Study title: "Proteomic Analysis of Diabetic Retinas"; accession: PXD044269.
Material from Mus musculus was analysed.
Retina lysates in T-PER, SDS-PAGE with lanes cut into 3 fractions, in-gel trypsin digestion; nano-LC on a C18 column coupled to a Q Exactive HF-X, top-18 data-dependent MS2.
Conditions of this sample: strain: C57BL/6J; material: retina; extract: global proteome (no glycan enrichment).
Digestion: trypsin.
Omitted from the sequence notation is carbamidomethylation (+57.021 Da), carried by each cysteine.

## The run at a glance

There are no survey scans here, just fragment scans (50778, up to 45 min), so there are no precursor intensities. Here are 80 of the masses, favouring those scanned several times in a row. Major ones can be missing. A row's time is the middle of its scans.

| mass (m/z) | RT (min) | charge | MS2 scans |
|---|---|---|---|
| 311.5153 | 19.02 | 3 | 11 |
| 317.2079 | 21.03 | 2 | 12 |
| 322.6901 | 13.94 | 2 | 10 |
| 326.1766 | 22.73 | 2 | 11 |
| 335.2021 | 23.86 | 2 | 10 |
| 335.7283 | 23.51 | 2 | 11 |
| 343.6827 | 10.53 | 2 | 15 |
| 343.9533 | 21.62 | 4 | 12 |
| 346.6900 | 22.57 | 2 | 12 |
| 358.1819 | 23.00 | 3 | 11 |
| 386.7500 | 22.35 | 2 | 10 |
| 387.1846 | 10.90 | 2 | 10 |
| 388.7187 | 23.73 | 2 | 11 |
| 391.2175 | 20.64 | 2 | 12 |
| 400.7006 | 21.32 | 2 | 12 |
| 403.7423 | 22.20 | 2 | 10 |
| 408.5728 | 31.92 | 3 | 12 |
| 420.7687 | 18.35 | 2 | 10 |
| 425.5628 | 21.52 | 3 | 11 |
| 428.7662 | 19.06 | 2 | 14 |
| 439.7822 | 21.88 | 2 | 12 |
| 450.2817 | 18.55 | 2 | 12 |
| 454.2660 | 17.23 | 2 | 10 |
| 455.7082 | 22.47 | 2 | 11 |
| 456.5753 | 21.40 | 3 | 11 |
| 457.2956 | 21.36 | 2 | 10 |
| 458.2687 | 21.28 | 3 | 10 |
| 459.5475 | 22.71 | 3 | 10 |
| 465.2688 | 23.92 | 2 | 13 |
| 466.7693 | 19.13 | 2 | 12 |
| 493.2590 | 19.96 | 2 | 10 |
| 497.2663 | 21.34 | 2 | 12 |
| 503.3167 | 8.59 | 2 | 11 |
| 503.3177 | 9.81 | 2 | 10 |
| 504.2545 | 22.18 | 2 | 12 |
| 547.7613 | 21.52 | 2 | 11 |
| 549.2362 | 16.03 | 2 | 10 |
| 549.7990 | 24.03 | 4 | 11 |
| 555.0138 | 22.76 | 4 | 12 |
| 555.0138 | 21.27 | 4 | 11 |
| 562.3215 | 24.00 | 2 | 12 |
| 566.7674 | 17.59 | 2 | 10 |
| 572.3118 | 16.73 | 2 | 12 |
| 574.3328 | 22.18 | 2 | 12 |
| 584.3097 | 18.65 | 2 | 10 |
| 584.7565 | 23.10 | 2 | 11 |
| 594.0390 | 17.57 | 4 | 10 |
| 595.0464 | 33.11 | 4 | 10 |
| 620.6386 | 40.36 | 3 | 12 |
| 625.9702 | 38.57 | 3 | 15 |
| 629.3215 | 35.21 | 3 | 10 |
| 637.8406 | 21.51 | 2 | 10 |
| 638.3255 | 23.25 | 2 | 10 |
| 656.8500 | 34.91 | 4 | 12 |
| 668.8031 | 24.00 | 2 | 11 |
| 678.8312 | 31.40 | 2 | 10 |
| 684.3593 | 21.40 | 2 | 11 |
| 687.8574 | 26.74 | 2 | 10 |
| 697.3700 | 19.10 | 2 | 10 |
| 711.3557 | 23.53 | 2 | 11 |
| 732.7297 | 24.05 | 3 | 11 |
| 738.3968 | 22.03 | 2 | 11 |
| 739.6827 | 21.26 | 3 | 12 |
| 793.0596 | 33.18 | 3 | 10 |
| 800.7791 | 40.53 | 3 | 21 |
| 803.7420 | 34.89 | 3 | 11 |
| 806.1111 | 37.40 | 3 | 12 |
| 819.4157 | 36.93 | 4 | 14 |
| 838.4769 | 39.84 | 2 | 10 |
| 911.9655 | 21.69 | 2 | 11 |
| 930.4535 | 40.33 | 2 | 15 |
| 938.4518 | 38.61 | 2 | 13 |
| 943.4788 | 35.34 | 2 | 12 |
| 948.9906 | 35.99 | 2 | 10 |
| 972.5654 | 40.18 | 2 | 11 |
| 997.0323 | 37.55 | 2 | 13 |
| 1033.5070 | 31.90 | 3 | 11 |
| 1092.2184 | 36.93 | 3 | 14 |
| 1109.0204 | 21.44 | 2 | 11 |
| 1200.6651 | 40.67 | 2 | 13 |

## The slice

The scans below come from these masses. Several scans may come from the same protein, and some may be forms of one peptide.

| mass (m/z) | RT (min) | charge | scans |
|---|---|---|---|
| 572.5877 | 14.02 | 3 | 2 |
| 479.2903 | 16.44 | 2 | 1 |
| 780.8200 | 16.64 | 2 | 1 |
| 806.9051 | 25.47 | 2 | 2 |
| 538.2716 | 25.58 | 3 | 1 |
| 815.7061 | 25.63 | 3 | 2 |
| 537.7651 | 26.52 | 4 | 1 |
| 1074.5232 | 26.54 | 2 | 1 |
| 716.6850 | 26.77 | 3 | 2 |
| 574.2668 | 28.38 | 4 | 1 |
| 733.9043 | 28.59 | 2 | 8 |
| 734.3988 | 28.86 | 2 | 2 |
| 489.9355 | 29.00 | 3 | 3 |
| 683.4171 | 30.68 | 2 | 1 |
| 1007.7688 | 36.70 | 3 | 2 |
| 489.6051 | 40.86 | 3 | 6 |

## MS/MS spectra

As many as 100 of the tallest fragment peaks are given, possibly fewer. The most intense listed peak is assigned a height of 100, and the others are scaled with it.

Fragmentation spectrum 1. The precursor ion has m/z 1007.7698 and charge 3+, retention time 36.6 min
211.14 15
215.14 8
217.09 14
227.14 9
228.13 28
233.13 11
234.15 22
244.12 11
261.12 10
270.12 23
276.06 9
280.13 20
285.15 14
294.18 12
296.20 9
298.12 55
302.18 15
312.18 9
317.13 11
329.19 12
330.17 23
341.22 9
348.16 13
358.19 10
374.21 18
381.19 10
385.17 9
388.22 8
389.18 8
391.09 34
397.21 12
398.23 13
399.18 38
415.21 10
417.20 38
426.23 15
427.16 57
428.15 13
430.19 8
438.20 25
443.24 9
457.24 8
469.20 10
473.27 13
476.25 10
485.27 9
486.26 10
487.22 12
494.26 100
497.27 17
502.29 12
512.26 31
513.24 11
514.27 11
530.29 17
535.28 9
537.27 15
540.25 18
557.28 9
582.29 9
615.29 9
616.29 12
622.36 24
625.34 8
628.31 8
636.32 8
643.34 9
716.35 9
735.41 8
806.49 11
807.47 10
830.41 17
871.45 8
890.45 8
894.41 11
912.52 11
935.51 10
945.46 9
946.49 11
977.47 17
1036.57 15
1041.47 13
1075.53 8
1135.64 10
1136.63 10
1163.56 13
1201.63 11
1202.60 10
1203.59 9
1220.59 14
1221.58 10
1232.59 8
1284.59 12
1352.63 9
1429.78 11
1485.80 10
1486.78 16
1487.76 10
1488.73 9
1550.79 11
Peak assignments:
mz,ion
298.12,b2-NH3
374.21,y4-CH4SO
381.19,y3
427.16,b3-NH3
438.20,y4
473.27,y5-CH4SO
537.27,y5
540.25,b4-NH3
557.28,b4
830.41,y8-CH4SO
894.41,y8
977.47,y9-CH4SO
1041.47,y9
1163.56,y10-CH4SO
1284.59,y11
Sequence: QWEICDDYPSLQAMGWFNNEVGSM(ox)K
Match confidence: fairly confident
Alternative assignments: none
Protein: Beta-crystallin A1 (Cryba1, P02525)
Probable second peptide in the scan: SITDIINIGIGGSDLGPLM(ox)VTEALKPYSK, 3+, precursor 1006.87. Ions: y2 234.15, b4 417.20, b5 530.29, y5 622.36, y7 806.49, y10 1135.64

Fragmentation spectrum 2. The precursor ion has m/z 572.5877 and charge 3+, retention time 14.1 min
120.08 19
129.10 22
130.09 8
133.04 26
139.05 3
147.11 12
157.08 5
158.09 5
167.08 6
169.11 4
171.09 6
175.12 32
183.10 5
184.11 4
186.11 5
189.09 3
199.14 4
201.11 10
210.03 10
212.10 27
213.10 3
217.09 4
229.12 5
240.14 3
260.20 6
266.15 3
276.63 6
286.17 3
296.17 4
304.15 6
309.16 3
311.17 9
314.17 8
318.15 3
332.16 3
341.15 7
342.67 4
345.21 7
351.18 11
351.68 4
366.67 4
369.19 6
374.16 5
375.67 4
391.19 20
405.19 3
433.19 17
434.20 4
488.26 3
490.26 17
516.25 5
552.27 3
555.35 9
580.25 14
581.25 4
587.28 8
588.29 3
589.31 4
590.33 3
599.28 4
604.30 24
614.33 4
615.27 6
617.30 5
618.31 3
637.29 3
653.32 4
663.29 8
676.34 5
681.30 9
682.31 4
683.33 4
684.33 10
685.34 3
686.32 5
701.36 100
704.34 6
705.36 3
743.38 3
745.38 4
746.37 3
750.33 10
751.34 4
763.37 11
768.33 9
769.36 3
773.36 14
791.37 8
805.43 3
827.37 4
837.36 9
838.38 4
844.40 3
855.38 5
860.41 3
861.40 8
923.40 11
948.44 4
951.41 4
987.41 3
Peak assignments:
mz,ion
120.08,imm(F)
133.04,imm(C(cam))
158.09,y1-NH3
175.12,y1
184.11,internal-PN-CO
189.09,internal-TS
212.10,internal-PN
240.14,b2-CH4SO
311.17,internal-PNV
341.15,b5++
342.67,y6-NH3++
351.18,y6++
369.19,b3-CH4SO
374.16,y3-NH3
375.67,b6-H2O++
391.19,y3
405.19,a3
433.19,b3
490.26,y4
516.25,b4-CH4SO
580.25,b4
587.28,y5-NH3
604.30,y5
663.29,b11++
681.30,b5
684.33,y6-NH3
701.36,y6
704.34,b6-CH4SO
750.33,b6-H2O
768.33,b6
791.37,b7-CH4SO
827.37,a7
837.36,b7-H2O
855.38,b7
861.40,y7
Sequence: RM(ox)EFTSSCPNVSER
Match confidence: confident
Alternative assignments: none
Protein: Beta-crystallin A1 (Cryba1, P02525)

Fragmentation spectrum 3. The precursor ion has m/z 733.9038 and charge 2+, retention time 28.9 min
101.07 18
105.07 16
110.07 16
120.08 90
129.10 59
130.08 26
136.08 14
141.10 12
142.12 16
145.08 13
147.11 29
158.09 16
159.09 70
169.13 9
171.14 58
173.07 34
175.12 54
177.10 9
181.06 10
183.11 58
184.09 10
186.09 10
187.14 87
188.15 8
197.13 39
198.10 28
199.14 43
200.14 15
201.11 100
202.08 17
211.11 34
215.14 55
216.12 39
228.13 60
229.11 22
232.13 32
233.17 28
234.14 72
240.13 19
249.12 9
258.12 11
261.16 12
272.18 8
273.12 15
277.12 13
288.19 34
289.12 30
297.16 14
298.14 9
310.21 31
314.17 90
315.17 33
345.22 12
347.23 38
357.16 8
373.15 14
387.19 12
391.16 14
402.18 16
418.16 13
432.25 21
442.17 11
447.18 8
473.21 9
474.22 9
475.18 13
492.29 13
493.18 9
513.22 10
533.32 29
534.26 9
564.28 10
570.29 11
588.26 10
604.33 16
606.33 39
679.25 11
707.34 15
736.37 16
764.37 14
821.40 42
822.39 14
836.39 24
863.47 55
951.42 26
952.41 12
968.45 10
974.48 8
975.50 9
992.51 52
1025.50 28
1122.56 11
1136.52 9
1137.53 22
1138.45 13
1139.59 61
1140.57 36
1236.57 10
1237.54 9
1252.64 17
Peak assignments:
mz,ion
120.08,imm(F)
158.09,y1-NH3
175.12,y1
187.14,a2
197.13,b2-H2O
215.14,b2
310.21,b3-H2O
345.22,y3
391.16,internal-ENF
432.25,y7++
492.29,y4
570.29,y9++
604.33,b5
606.33,y5
863.47,y7
974.48,y8-H2O
975.50,b8
992.51,y8
1122.56,y9-NH3
1139.59,y9
1252.64,y10
Sequence: ITIFEKENFIGR
Match confidence: confident
Alternative assignments: none
Protein: Beta-crystallin A1 (Cryba1, P02525)

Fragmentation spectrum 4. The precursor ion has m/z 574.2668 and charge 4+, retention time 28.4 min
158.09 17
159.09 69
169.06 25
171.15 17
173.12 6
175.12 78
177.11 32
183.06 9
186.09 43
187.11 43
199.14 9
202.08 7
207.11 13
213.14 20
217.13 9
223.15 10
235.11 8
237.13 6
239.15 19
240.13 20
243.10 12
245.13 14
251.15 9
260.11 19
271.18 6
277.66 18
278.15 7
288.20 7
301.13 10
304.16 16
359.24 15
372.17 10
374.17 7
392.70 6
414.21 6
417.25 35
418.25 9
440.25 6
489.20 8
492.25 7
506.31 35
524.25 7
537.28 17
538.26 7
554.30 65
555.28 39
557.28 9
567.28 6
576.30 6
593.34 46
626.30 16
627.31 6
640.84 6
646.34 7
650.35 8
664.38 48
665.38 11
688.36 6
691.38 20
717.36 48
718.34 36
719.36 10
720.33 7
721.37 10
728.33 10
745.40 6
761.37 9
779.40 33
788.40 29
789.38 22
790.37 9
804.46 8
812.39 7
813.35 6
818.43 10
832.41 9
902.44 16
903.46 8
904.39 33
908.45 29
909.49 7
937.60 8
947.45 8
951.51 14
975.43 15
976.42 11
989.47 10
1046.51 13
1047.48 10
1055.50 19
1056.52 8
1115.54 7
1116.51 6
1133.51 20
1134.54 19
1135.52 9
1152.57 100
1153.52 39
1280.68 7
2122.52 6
Peak assignments:
mz,ion
158.09,y1-NH3
159.09,imm(W)
169.06,b2-H2O
175.12,y1
277.66,y4++
304.16,y2
372.17,internal-AYH
414.21,internal-YHI
417.25,y3
537.28,y4-NH3
554.30,y4
567.28,y10++
717.36,y5
761.37,a6
788.40,y6
789.38,b6
902.44,y7
904.39,b7
975.43,b8
989.47,y8
1046.51,y9
1115.54,y10-H2O
1116.51,y10-NH3
1133.51,y10
Sequence: GEYPRWDAWSGSNAYHIER
Match confidence: confident
Alternative assignments: none
Protein: Beta-crystallin A1 (Cryba1, P02525)

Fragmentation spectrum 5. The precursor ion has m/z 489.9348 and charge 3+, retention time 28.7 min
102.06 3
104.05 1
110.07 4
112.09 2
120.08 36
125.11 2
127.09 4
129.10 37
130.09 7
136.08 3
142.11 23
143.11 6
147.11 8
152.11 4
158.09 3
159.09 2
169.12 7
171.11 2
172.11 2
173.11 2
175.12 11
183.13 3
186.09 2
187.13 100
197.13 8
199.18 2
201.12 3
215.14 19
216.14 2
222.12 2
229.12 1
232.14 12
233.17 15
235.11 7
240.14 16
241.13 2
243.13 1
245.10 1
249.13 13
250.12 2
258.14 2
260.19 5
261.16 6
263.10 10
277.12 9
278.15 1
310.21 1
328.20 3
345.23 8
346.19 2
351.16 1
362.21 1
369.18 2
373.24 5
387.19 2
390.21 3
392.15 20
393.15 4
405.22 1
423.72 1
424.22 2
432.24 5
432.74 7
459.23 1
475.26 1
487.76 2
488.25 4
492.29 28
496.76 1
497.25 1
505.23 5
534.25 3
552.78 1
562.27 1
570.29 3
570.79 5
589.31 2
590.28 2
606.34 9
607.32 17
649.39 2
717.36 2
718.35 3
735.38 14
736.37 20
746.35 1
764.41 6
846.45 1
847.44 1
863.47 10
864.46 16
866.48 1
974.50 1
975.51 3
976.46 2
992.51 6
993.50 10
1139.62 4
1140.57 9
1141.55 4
Against scan 3, this peptide measures about 0.99 Da heavier. Shared peaks include scan 3's b2, y1, y3 and y4. Shifted by that mass, divided by the ion's charge: that scan's y5 to 607.32, y7 to 864.46, y7++ to 432.74, y8 to 993.50, y9 to 1140.57.
Peak assignments:
mz,ion
112.09,imm(R-NH3)
120.08,imm(F)
158.09,y1-NH3
175.12,y1
197.13,b2-H2O
215.14,b2
232.14,y2
310.21,b3-H2O
328.20,y3-NH3
345.23,y3
362.21,internal-TIF
369.18,internal-EKE-H2O
387.19,internal-EKE
423.72,y7-H2O++
424.22,y7-NH3++
432.74,y7++
488.25,y8-H2O++
492.29,y4
497.25,y8++
505.23,internal-EN(deam)FI
562.27,y9-NH3++
570.79,y9++
607.32,y5
718.35,y6-H2O
736.37,y6
846.45,y7-H2O
847.44,y7-NH3
864.46,y7
975.51,y8-H2O
976.46,y8-NH3
993.50,y8
1140.57,y9
Sequence: ITIFEKEN(deam)FIGR
Match confidence: fairly confident
Alternative assignments: none
Protein: Beta-crystallin A1 (Cryba1, P02525)

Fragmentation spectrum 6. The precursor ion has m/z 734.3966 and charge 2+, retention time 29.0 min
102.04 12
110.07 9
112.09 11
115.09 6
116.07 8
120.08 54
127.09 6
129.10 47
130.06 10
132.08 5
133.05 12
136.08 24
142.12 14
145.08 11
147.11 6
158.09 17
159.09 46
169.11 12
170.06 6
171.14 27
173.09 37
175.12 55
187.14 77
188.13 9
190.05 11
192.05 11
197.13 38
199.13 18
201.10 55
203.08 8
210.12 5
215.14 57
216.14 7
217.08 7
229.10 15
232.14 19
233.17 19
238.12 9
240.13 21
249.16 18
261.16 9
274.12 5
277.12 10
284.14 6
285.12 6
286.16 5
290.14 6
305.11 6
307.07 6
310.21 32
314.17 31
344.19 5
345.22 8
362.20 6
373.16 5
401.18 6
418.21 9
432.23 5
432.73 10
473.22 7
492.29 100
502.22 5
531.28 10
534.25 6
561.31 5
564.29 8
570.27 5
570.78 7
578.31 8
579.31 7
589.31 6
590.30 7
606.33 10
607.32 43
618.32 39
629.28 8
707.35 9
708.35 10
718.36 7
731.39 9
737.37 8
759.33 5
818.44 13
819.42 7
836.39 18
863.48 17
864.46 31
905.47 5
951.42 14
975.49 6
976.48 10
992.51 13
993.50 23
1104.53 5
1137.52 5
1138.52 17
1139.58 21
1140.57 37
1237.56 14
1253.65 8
Same neutral mass as scan 5, in a different charge state and at about the same time. The peaks in common include that scan's y3, y4, y5, y7, y7++, y8, y9 and y9++.
Peak assignments:
mz,ion
112.09,imm(R-NH3)
120.08,imm(F)
158.09,y1-NH3
175.12,y1
187.14,a2
197.13,b2-H2O
215.14,b2
232.14,y2
233.17,internal-IF-CO
261.16,internal-IF
277.12,internal-FE
310.21,b3-H2O
345.22,y3
432.73,y7++
492.29,y4
570.78,y9++
590.30,y5-NH3
607.32,y5
618.32,y10-H2O++
718.36,y6-H2O
864.46,y7
975.49,y8-H2O
976.48,b8
993.50,y8
1140.57,y9
1253.65,y10
Sequence: ITIFEKEN(deam)FIGR
Match confidence: confident
Alternative assignments: none
Protein: Beta-crystallin A1 (Cryba1, P02525)

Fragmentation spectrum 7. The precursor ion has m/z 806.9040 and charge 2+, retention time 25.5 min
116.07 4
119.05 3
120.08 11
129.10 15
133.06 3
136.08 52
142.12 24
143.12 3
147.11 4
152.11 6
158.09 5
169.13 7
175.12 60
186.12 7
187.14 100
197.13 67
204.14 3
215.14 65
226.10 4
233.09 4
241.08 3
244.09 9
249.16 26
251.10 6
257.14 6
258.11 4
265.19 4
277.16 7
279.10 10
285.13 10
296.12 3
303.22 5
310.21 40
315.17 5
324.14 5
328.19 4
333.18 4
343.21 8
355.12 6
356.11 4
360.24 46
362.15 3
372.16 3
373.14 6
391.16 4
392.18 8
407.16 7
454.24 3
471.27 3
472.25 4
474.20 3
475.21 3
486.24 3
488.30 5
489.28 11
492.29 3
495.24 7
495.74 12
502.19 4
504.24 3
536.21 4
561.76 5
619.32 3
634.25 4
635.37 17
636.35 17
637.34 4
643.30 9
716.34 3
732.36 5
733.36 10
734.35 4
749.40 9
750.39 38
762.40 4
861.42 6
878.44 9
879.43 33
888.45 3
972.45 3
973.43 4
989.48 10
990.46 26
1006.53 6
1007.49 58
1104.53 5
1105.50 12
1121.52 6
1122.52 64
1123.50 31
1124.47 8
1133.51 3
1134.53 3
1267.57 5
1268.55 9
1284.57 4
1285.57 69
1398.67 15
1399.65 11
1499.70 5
Peak assignments:
mz,ion
120.08,imm(F)
136.08,imm(Y)
158.09,y1-NH3
175.12,y1
186.12,internal-GK
187.14,a2
197.13,b2-H2O
215.14,b2
244.09,internal-DQ
251.10,internal-YD-CO
258.11,internal-QE
279.10,internal-YD
303.22,y2
310.21,b3-H2O
315.17,internal-Q(deam)GK
343.21,y3-NH3
355.12,internal-DQE-H2O
360.24,y3
373.14,internal-DQE
391.16,internal-ENF
392.18,internal-IYD
407.16,internal-YDQ
471.27,y4-H2O
472.25,y4-NH3
489.28,y4
495.24,y8-H2O++
495.74,y8-NH3++
561.76,y9++
619.32,y5-NH3
636.35,y5
643.30,y10++
733.36,y6-NH3
750.39,y6
861.42,y7-H2O
879.43,y7
989.48,y8-H2O
990.46,y8-NH3
1007.49,y8
1105.50,y9-NH3
1122.52,y9
1267.57,y10-H2O
1268.55,y10-NH3
1285.57,y10
1398.67,y11
1499.70,y12
Sequence: ITIYDQENFQ(deam)GKR
Match confidence: confident
Alternative assignments: none
Protein: Beta-crystallin A1 (Cryba1, P02525)

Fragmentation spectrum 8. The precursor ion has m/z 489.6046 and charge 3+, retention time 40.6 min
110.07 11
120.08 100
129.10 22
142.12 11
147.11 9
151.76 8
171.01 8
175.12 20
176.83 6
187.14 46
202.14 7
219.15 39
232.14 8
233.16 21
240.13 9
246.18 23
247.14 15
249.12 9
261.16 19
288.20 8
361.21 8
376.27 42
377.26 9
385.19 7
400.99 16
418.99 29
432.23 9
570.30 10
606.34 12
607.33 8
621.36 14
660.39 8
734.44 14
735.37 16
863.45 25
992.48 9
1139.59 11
Same neutral mass as scan 3, at another charge, but 12 min later. The peaks in common include that scan's y1, y5, y9 and y9++.
Peak assignments:
mz,ion
120.08,imm(F)
175.12,y1
187.14,a2
232.14,y2
432.23,y7++
570.30,y9++
606.34,y5
735.37,y6
1139.59,y9
Sequence: ITIFEKENFIGR
Match confidence: confident
Alternative assignments: none
Protein: Beta-crystallin A1 (Cryba1, P02525)

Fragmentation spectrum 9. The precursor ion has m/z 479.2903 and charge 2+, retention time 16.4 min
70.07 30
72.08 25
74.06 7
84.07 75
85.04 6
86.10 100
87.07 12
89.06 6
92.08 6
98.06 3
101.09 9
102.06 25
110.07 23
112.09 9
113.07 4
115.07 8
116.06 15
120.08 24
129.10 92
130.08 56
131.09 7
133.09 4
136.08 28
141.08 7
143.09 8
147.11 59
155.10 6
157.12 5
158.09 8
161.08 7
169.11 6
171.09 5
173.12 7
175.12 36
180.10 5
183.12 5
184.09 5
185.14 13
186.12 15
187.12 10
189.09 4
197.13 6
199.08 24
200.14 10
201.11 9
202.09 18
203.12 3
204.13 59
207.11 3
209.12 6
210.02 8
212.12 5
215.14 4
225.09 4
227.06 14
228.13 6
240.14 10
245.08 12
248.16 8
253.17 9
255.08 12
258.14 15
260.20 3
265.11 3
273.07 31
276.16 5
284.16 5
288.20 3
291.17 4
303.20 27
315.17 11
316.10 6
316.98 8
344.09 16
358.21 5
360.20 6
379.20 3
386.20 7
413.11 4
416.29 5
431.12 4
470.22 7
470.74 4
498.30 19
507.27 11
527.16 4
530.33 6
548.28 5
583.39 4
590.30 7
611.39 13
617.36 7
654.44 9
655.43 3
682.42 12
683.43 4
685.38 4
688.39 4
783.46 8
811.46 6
Peak assignments:
mz,ion
72.08,imm(V)
86.10,imm(L/I)
102.06,imm(E)
112.09,imm(R-NH3)
129.10,y1-H2O
147.11,y1
253.17,b2-NH3
258.14,y2-H2O
276.16,y2
498.30,b4
583.39,a5
611.39,b5
682.42,b6
688.39,y6
811.46,b7
Sequence: LRVELAEK
Match confidence: tentative
Alternative assignments: none

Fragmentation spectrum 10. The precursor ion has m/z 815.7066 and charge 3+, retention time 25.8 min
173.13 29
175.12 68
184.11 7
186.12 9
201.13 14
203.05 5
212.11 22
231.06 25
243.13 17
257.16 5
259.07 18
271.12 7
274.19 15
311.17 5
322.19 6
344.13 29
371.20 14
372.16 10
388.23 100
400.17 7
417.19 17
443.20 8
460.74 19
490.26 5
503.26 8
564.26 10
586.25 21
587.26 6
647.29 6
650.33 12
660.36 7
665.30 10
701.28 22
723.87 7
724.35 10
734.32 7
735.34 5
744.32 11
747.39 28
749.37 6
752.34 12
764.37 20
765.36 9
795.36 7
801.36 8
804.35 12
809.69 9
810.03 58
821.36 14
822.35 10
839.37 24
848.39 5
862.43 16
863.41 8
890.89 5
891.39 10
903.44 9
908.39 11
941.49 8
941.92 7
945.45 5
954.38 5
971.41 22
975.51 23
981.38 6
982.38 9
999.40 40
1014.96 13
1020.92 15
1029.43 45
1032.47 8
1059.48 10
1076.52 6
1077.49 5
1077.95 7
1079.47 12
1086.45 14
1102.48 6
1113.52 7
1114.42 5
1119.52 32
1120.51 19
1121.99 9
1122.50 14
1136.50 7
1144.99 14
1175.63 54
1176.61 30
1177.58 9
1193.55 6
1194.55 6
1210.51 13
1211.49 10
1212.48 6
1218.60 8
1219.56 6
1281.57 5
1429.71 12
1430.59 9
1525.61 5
Peak assignments:
mz,ion
175.12,y1
243.13,y4-H2O++
257.16,y2-NH3
271.12,b2-NH3
274.19,y2
311.17,internal-PNV
371.20,y3-NH3
388.23,y3
400.17,b3-NH3
417.19,b3
460.74,y7++
503.26,y4
564.26,b4
647.29,b5-H2O
650.33,y5
665.30,b5
723.87,y12++
734.32,b6-H2O
752.34,b6
764.37,y6
795.36,y13-NH3++
809.69,p-H2O+++
810.03,p-NH3+++
821.36,b7-H2O
822.35,b7-NH3
839.37,b7
890.89,y15++
891.39,y15++ isotope
903.44,y7-NH3
971.41,a8
981.38,b8-H2O
982.38,b8-NH3
999.40,b8
1014.96,y17++
1020.92,b17-NH3++
1029.43,b17++
1032.47,y8-NH3
1077.95,b18-NH3++
1079.47,y18++
1086.45,b18++
1119.52,y9-NH3
1136.50,y19-NH3++
1144.99,y19++
1210.51,b10
1218.60,y10-NH3
Sequence: RMEFTSSCPNVSERNFDNVR
Match confidence: confident
Alternative assignments: none
Protein: Beta-crystallin A1 (Cryba1, P02525)

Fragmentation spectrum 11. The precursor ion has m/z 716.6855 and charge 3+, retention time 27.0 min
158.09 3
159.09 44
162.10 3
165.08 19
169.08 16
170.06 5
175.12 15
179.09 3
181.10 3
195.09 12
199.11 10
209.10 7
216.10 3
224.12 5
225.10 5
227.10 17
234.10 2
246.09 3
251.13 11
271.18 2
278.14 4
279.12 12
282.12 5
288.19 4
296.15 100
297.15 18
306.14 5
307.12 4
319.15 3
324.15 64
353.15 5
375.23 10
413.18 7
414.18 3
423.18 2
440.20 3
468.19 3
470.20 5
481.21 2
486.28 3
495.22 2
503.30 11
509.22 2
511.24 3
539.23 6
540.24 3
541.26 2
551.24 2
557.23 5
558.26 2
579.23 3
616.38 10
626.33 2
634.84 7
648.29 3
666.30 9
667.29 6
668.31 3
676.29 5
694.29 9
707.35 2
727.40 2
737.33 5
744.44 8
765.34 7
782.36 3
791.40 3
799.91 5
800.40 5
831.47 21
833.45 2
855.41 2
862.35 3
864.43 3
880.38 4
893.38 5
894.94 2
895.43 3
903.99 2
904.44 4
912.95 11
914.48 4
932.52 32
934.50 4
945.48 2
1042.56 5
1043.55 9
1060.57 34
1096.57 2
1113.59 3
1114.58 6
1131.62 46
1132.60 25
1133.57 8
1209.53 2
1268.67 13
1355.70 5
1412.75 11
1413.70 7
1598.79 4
Peak assignments:
mz,ion
159.09,imm(W)
175.12,y1
199.11,internal-PE-CO
209.10,internal-HA
216.10,internal-SQ
227.10,internal-PE
271.18,y2-NH3
282.12,internal-GSH
296.15,a2
306.14,b2-H2O
324.15,b2
413.18,internal-WPE
470.20,internal-PEWG
503.30,y4
509.22,b8++
557.23,internal-PEWGS
616.38,y5
626.33,y11-NH3++
634.84,y11++
694.29,b12-NH3++
727.40,y6-NH3
744.44,y6
791.40,y14-NH3++
799.91,y14++
831.47,y7
855.41,y15-H2O++
862.35,b7-H2O
864.43,y15++
880.38,b7
904.44,y16-NH3++
912.95,y16++
932.52,y8
1042.56,y9-H2O
1043.55,y9-NH3
1060.57,y9
1113.59,y10-H2O
1114.58,y10-NH3
1131.62,y10
1268.67,y11
1355.70,y12
1598.79,y14
Sequence: HWPEWGSHAQTSQIQSIR
Match confidence: confident
Alternative assignments: none
Protein: Beta-crystallin A1 (Cryba1, P02525)

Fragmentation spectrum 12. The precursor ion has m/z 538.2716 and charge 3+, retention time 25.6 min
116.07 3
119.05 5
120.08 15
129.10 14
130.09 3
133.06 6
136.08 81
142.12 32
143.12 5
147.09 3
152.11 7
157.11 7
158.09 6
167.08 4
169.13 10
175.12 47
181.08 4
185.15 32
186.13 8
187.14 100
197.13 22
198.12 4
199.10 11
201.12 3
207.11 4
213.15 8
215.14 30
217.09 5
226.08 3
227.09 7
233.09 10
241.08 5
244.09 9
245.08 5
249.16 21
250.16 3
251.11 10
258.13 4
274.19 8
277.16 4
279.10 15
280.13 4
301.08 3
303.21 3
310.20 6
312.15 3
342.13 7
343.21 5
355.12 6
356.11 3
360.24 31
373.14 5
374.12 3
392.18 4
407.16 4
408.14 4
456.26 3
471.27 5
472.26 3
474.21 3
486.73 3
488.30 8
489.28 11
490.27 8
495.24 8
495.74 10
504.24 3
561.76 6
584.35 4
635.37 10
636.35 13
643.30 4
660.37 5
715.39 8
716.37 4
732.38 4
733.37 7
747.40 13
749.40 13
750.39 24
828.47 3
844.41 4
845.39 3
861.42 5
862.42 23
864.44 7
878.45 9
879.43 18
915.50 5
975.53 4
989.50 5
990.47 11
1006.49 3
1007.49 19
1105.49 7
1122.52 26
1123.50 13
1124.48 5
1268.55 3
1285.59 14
Same neutral mass as scan 7, in a different charge state and at about the same time. Recurring here: scan 7's y5, y6, y7, y8, y9, y9++, y10 and y10++.
Peak assignments:
mz,ion
120.08,imm(F)
136.08,imm(Y)
157.11,y1-H2O
158.09,y1-NH3
175.12,y1
187.14,a2
197.13,b2-H2O
215.14,b2
244.09,internal-DQ
279.10,internal-YD
303.21,y2
343.21,y3-NH3
360.24,y3
392.18,internal-IYD
407.16,internal-YDQ
471.27,y4-H2O
472.26,y4-NH3
489.28,y4
495.24,y8-H2O++
495.74,y8-NH3++
504.24,y8++
561.76,y9++
636.35,y5
643.30,y10++
716.37,b6-H2O
733.37,y6-NH3
750.39,y6
845.39,b7-H2O
861.42,y7-H2O
879.43,y7
990.47,y8-NH3
1007.49,y8
1105.49,y9-NH3
1122.52,y9
1268.55,y10-NH3
1285.59,y10
Sequence: ITIYDQENFQ(deam)GKR
Match confidence: leaning
Alternative assignments: ITIYDQEN(deam)FQGKR - doubtful
Localization is not certain.
Protein: Beta-crystallin A1 (Cryba1, P02525)

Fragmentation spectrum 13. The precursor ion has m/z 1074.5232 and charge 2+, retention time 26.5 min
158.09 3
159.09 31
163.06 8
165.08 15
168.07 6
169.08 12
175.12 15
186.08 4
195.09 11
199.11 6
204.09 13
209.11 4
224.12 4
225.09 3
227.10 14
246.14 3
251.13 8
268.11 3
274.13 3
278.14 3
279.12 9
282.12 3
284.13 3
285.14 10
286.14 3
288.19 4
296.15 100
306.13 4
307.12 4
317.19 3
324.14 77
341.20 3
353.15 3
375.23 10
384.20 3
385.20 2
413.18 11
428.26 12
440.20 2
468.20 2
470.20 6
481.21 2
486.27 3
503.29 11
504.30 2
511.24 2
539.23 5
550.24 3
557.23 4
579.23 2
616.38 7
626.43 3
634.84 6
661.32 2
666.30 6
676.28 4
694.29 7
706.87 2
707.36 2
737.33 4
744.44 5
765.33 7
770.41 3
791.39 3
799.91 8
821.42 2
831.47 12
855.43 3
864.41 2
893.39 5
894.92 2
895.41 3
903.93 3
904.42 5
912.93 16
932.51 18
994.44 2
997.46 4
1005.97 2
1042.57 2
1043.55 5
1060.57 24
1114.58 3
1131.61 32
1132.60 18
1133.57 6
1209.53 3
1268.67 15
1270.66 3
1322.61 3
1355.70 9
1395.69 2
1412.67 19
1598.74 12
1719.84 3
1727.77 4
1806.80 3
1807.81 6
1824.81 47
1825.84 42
Same neutral mass as scan 11, in a different charge state and at about the same time. The peaks in common include scan 11's y7, y8, y9, y10, y11, y11++, y12 and y14++.
Peak assignments:
mz,ion
158.09,y1-NH3
159.09,imm(W)
175.12,y1
199.11,internal-PE-CO
227.10,internal-PE
282.12,internal-GSH
296.15,a2
306.13,b2-H2O
324.14,b2
413.18,internal-WPE
468.20,internal-WGSH
470.20,internal-PEWG
486.27,y4-NH3
550.24,b4
616.38,y5
634.84,y11++
694.29,b12-NH3++
706.87,y13++
744.44,y6
791.39,y14-NH3++
799.91,y14++
831.47,y7
855.43,y15-H2O++
932.51,y8
1042.57,y9-H2O
1043.55,y9-NH3
1060.57,y9
1114.58,y10-NH3
1131.61,y10
1268.67,y11
1355.70,y12
1395.69,y13-NH3
Sequence: HWPEWGSHAQTSQIQSIR
Match confidence: confident
Alternative assignments: none
Protein: Beta-crystallin A1 (Cryba1, P02525)

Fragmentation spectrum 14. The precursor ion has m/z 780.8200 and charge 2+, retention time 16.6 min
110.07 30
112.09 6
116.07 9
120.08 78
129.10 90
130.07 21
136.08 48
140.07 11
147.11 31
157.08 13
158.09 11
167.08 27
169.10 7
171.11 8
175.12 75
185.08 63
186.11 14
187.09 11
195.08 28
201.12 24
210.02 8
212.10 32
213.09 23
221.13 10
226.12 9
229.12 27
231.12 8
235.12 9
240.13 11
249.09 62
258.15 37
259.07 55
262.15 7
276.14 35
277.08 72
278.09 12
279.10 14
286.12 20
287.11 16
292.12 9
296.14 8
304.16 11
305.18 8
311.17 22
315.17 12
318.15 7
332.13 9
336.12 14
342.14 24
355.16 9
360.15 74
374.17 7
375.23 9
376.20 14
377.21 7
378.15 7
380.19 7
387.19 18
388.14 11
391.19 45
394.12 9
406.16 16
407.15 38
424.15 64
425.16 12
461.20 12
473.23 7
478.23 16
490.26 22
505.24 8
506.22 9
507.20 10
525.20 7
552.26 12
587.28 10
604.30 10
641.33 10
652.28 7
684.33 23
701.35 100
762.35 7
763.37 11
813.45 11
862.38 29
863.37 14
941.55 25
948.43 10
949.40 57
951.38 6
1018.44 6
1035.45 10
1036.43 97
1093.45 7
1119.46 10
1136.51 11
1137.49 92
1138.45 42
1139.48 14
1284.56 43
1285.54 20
Relative to scan 2, the neutral mass is about 155.12 Da lighter. Recurring here: that scan's y1, y3 and y4.
Peak assignments:
mz,ion
112.09,imm(R-NH3)
120.08,imm(F)
158.09,y1-NH3
175.12,y1
213.09,b2-CH4SO
259.07,b2-H2O
277.08,b2
304.16,y2
360.15,b3-CH4SO
374.17,y3-NH3
391.19,y3
424.15,b3
461.20,b4-CH4SO
473.23,y4-NH3
490.26,y4
507.20,b4-H2O
525.20,b4
587.28,y5-H2O
684.33,y6-H2O
862.38,y7
949.40,y8
1018.44,y9-H2O
1036.43,y9
1119.46,y10-H2O
1137.49,y10
1284.56,y11
Sequence: M(ox)EFTSSCPN(deam)VSER
Match confidence: tentative
Alternative assignments: none
Protein: Beta-crystallin A1 (Cryba1, P02525), if the peptide is right

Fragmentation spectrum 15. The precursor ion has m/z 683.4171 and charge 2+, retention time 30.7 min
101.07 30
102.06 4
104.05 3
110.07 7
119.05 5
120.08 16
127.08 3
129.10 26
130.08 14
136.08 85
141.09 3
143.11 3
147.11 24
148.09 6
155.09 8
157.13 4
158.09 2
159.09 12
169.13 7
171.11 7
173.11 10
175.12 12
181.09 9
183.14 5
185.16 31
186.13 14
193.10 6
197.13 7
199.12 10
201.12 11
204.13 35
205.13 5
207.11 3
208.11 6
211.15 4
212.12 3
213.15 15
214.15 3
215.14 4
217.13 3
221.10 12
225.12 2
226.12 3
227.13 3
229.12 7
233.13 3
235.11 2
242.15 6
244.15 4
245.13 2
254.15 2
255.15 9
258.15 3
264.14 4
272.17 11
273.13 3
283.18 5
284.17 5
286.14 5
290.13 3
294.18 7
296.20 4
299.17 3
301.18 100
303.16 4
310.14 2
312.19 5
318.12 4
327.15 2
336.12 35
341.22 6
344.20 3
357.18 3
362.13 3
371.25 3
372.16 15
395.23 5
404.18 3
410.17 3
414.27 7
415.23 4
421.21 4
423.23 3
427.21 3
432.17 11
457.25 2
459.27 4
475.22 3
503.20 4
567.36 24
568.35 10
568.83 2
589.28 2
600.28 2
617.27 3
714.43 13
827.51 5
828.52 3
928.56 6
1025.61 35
Peak assignments:
mz,ion
101.07,imm(Q)
120.08,imm(F)
158.09,y1-NH3
175.12,y1
255.15,y2-NH3
272.17,y2
341.22,b3
371.25,y3
414.27,y7++
567.36,y5
568.83,y10-NH3++
714.43,y6
827.51,y7
928.56,y8
1025.61,y9
Sequence: VLQPTIFPVVPR
Match confidence: fairly confident
Alternative assignments: none
Protein: Long-chain-fatty-acid--CoA ligase 1 (Acsl1, P41216)

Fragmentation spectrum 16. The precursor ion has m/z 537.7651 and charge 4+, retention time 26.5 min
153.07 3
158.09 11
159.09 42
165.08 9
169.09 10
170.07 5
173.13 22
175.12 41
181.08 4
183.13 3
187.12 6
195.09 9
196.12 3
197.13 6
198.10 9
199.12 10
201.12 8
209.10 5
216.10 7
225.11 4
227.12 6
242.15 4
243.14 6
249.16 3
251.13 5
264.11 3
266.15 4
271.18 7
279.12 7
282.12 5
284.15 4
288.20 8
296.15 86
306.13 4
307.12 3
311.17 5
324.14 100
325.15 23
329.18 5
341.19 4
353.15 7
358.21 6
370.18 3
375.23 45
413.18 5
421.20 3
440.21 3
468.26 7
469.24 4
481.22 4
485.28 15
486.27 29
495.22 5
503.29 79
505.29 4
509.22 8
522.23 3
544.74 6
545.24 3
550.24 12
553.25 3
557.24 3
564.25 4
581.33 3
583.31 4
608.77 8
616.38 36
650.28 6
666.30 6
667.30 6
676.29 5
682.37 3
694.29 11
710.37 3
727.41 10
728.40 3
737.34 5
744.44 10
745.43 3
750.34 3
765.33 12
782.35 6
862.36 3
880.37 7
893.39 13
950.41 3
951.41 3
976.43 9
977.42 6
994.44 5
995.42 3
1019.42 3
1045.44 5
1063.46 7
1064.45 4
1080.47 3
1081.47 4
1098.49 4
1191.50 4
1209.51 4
The same neutral mass as scan 13, at another charge and at about the same time. Recurring here: scan 13's b2, b4, y1, y5 and y6.
Peak assignments:
mz,ion
158.09,y1-NH3
159.09,imm(W)
173.13,internal-SI-CO
175.12,y1
201.12,internal-SI
209.10,internal-HA
242.15,internal-QI
243.14,y4-H2O++
271.18,y2-NH3
282.12,internal-GSH
288.20,y2
296.15,a2
306.13,b2-H2O
311.17,internal-SQI-H2O
324.14,b2
329.18,internal-SQI
353.15,internal-GSHA
358.21,y3-NH3
375.23,y3
413.18,internal-WPE
421.20,b3
485.28,y4-H2O
486.27,y4-NH3
503.29,y4
509.22,b8++
550.24,b4
608.77,b10++
616.38,y5
694.29,b12-NH3++
727.41,y6-NH3
744.44,y6
862.36,b7-H2O
880.37,b7
Sequence: HWPEWGSHAQTSQIQSIR
Match confidence: confident
Alternative assignments: none
Protein: Beta-crystallin A1 (Cryba1, P02525)

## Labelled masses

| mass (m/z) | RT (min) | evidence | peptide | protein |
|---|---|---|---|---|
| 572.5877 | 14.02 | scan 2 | RM(ox)EFTSSCPNVSER | Cryba1 |
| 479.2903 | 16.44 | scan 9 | LRVELAEK (uncertain) | - |
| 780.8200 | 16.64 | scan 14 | M(ox)EFTSSCPN(deam)VSER (uncertain) | Cryba1, if the peptide is right |
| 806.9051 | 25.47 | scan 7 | ITIYDQENFQ(deam)GKR | Cryba1 |
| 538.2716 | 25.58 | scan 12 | ITIYDQENFQ(deam)GKR (site uncertain) | Cryba1 |
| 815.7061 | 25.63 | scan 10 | RMEFTSSCPNVSERNFDNVR | Cryba1 |
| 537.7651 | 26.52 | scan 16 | HWPEWGSHAQTSQIQSIR | Cryba1 |
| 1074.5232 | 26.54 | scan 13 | HWPEWGSHAQTSQIQSIR | Cryba1 |
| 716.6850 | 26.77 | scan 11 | HWPEWGSHAQTSQIQSIR | Cryba1 |
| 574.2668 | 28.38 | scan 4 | GEYPRWDAWSGSNAYHIER | Cryba1 |
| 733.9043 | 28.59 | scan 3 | ITIFEKENFIGR | Cryba1 |
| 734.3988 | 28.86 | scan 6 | ITIFEKEN(deam)FIGR | Cryba1 |
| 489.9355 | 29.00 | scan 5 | ITIFEKEN(deam)FIGR | Cryba1 |
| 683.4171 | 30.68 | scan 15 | VLQPTIFPVVPR | Acsl1 |
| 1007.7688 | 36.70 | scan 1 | QWEICDDYPSLQAMGWFNNEVGSM(ox)K | Cryba1 |
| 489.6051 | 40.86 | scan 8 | ITIFEKENFIGR | Cryba1 |

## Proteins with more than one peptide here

- Scans 1, 2, 3, 4, 5, 6, 7, 8, 10, 11, 12, 13 and 16: 7 peptides of Beta-crystallin A1 (Cryba1, P02525). These scans cover residues 16-47, 74-92, 109-145 and 177-194 of its 198 residues. Scan 14 may belong here too.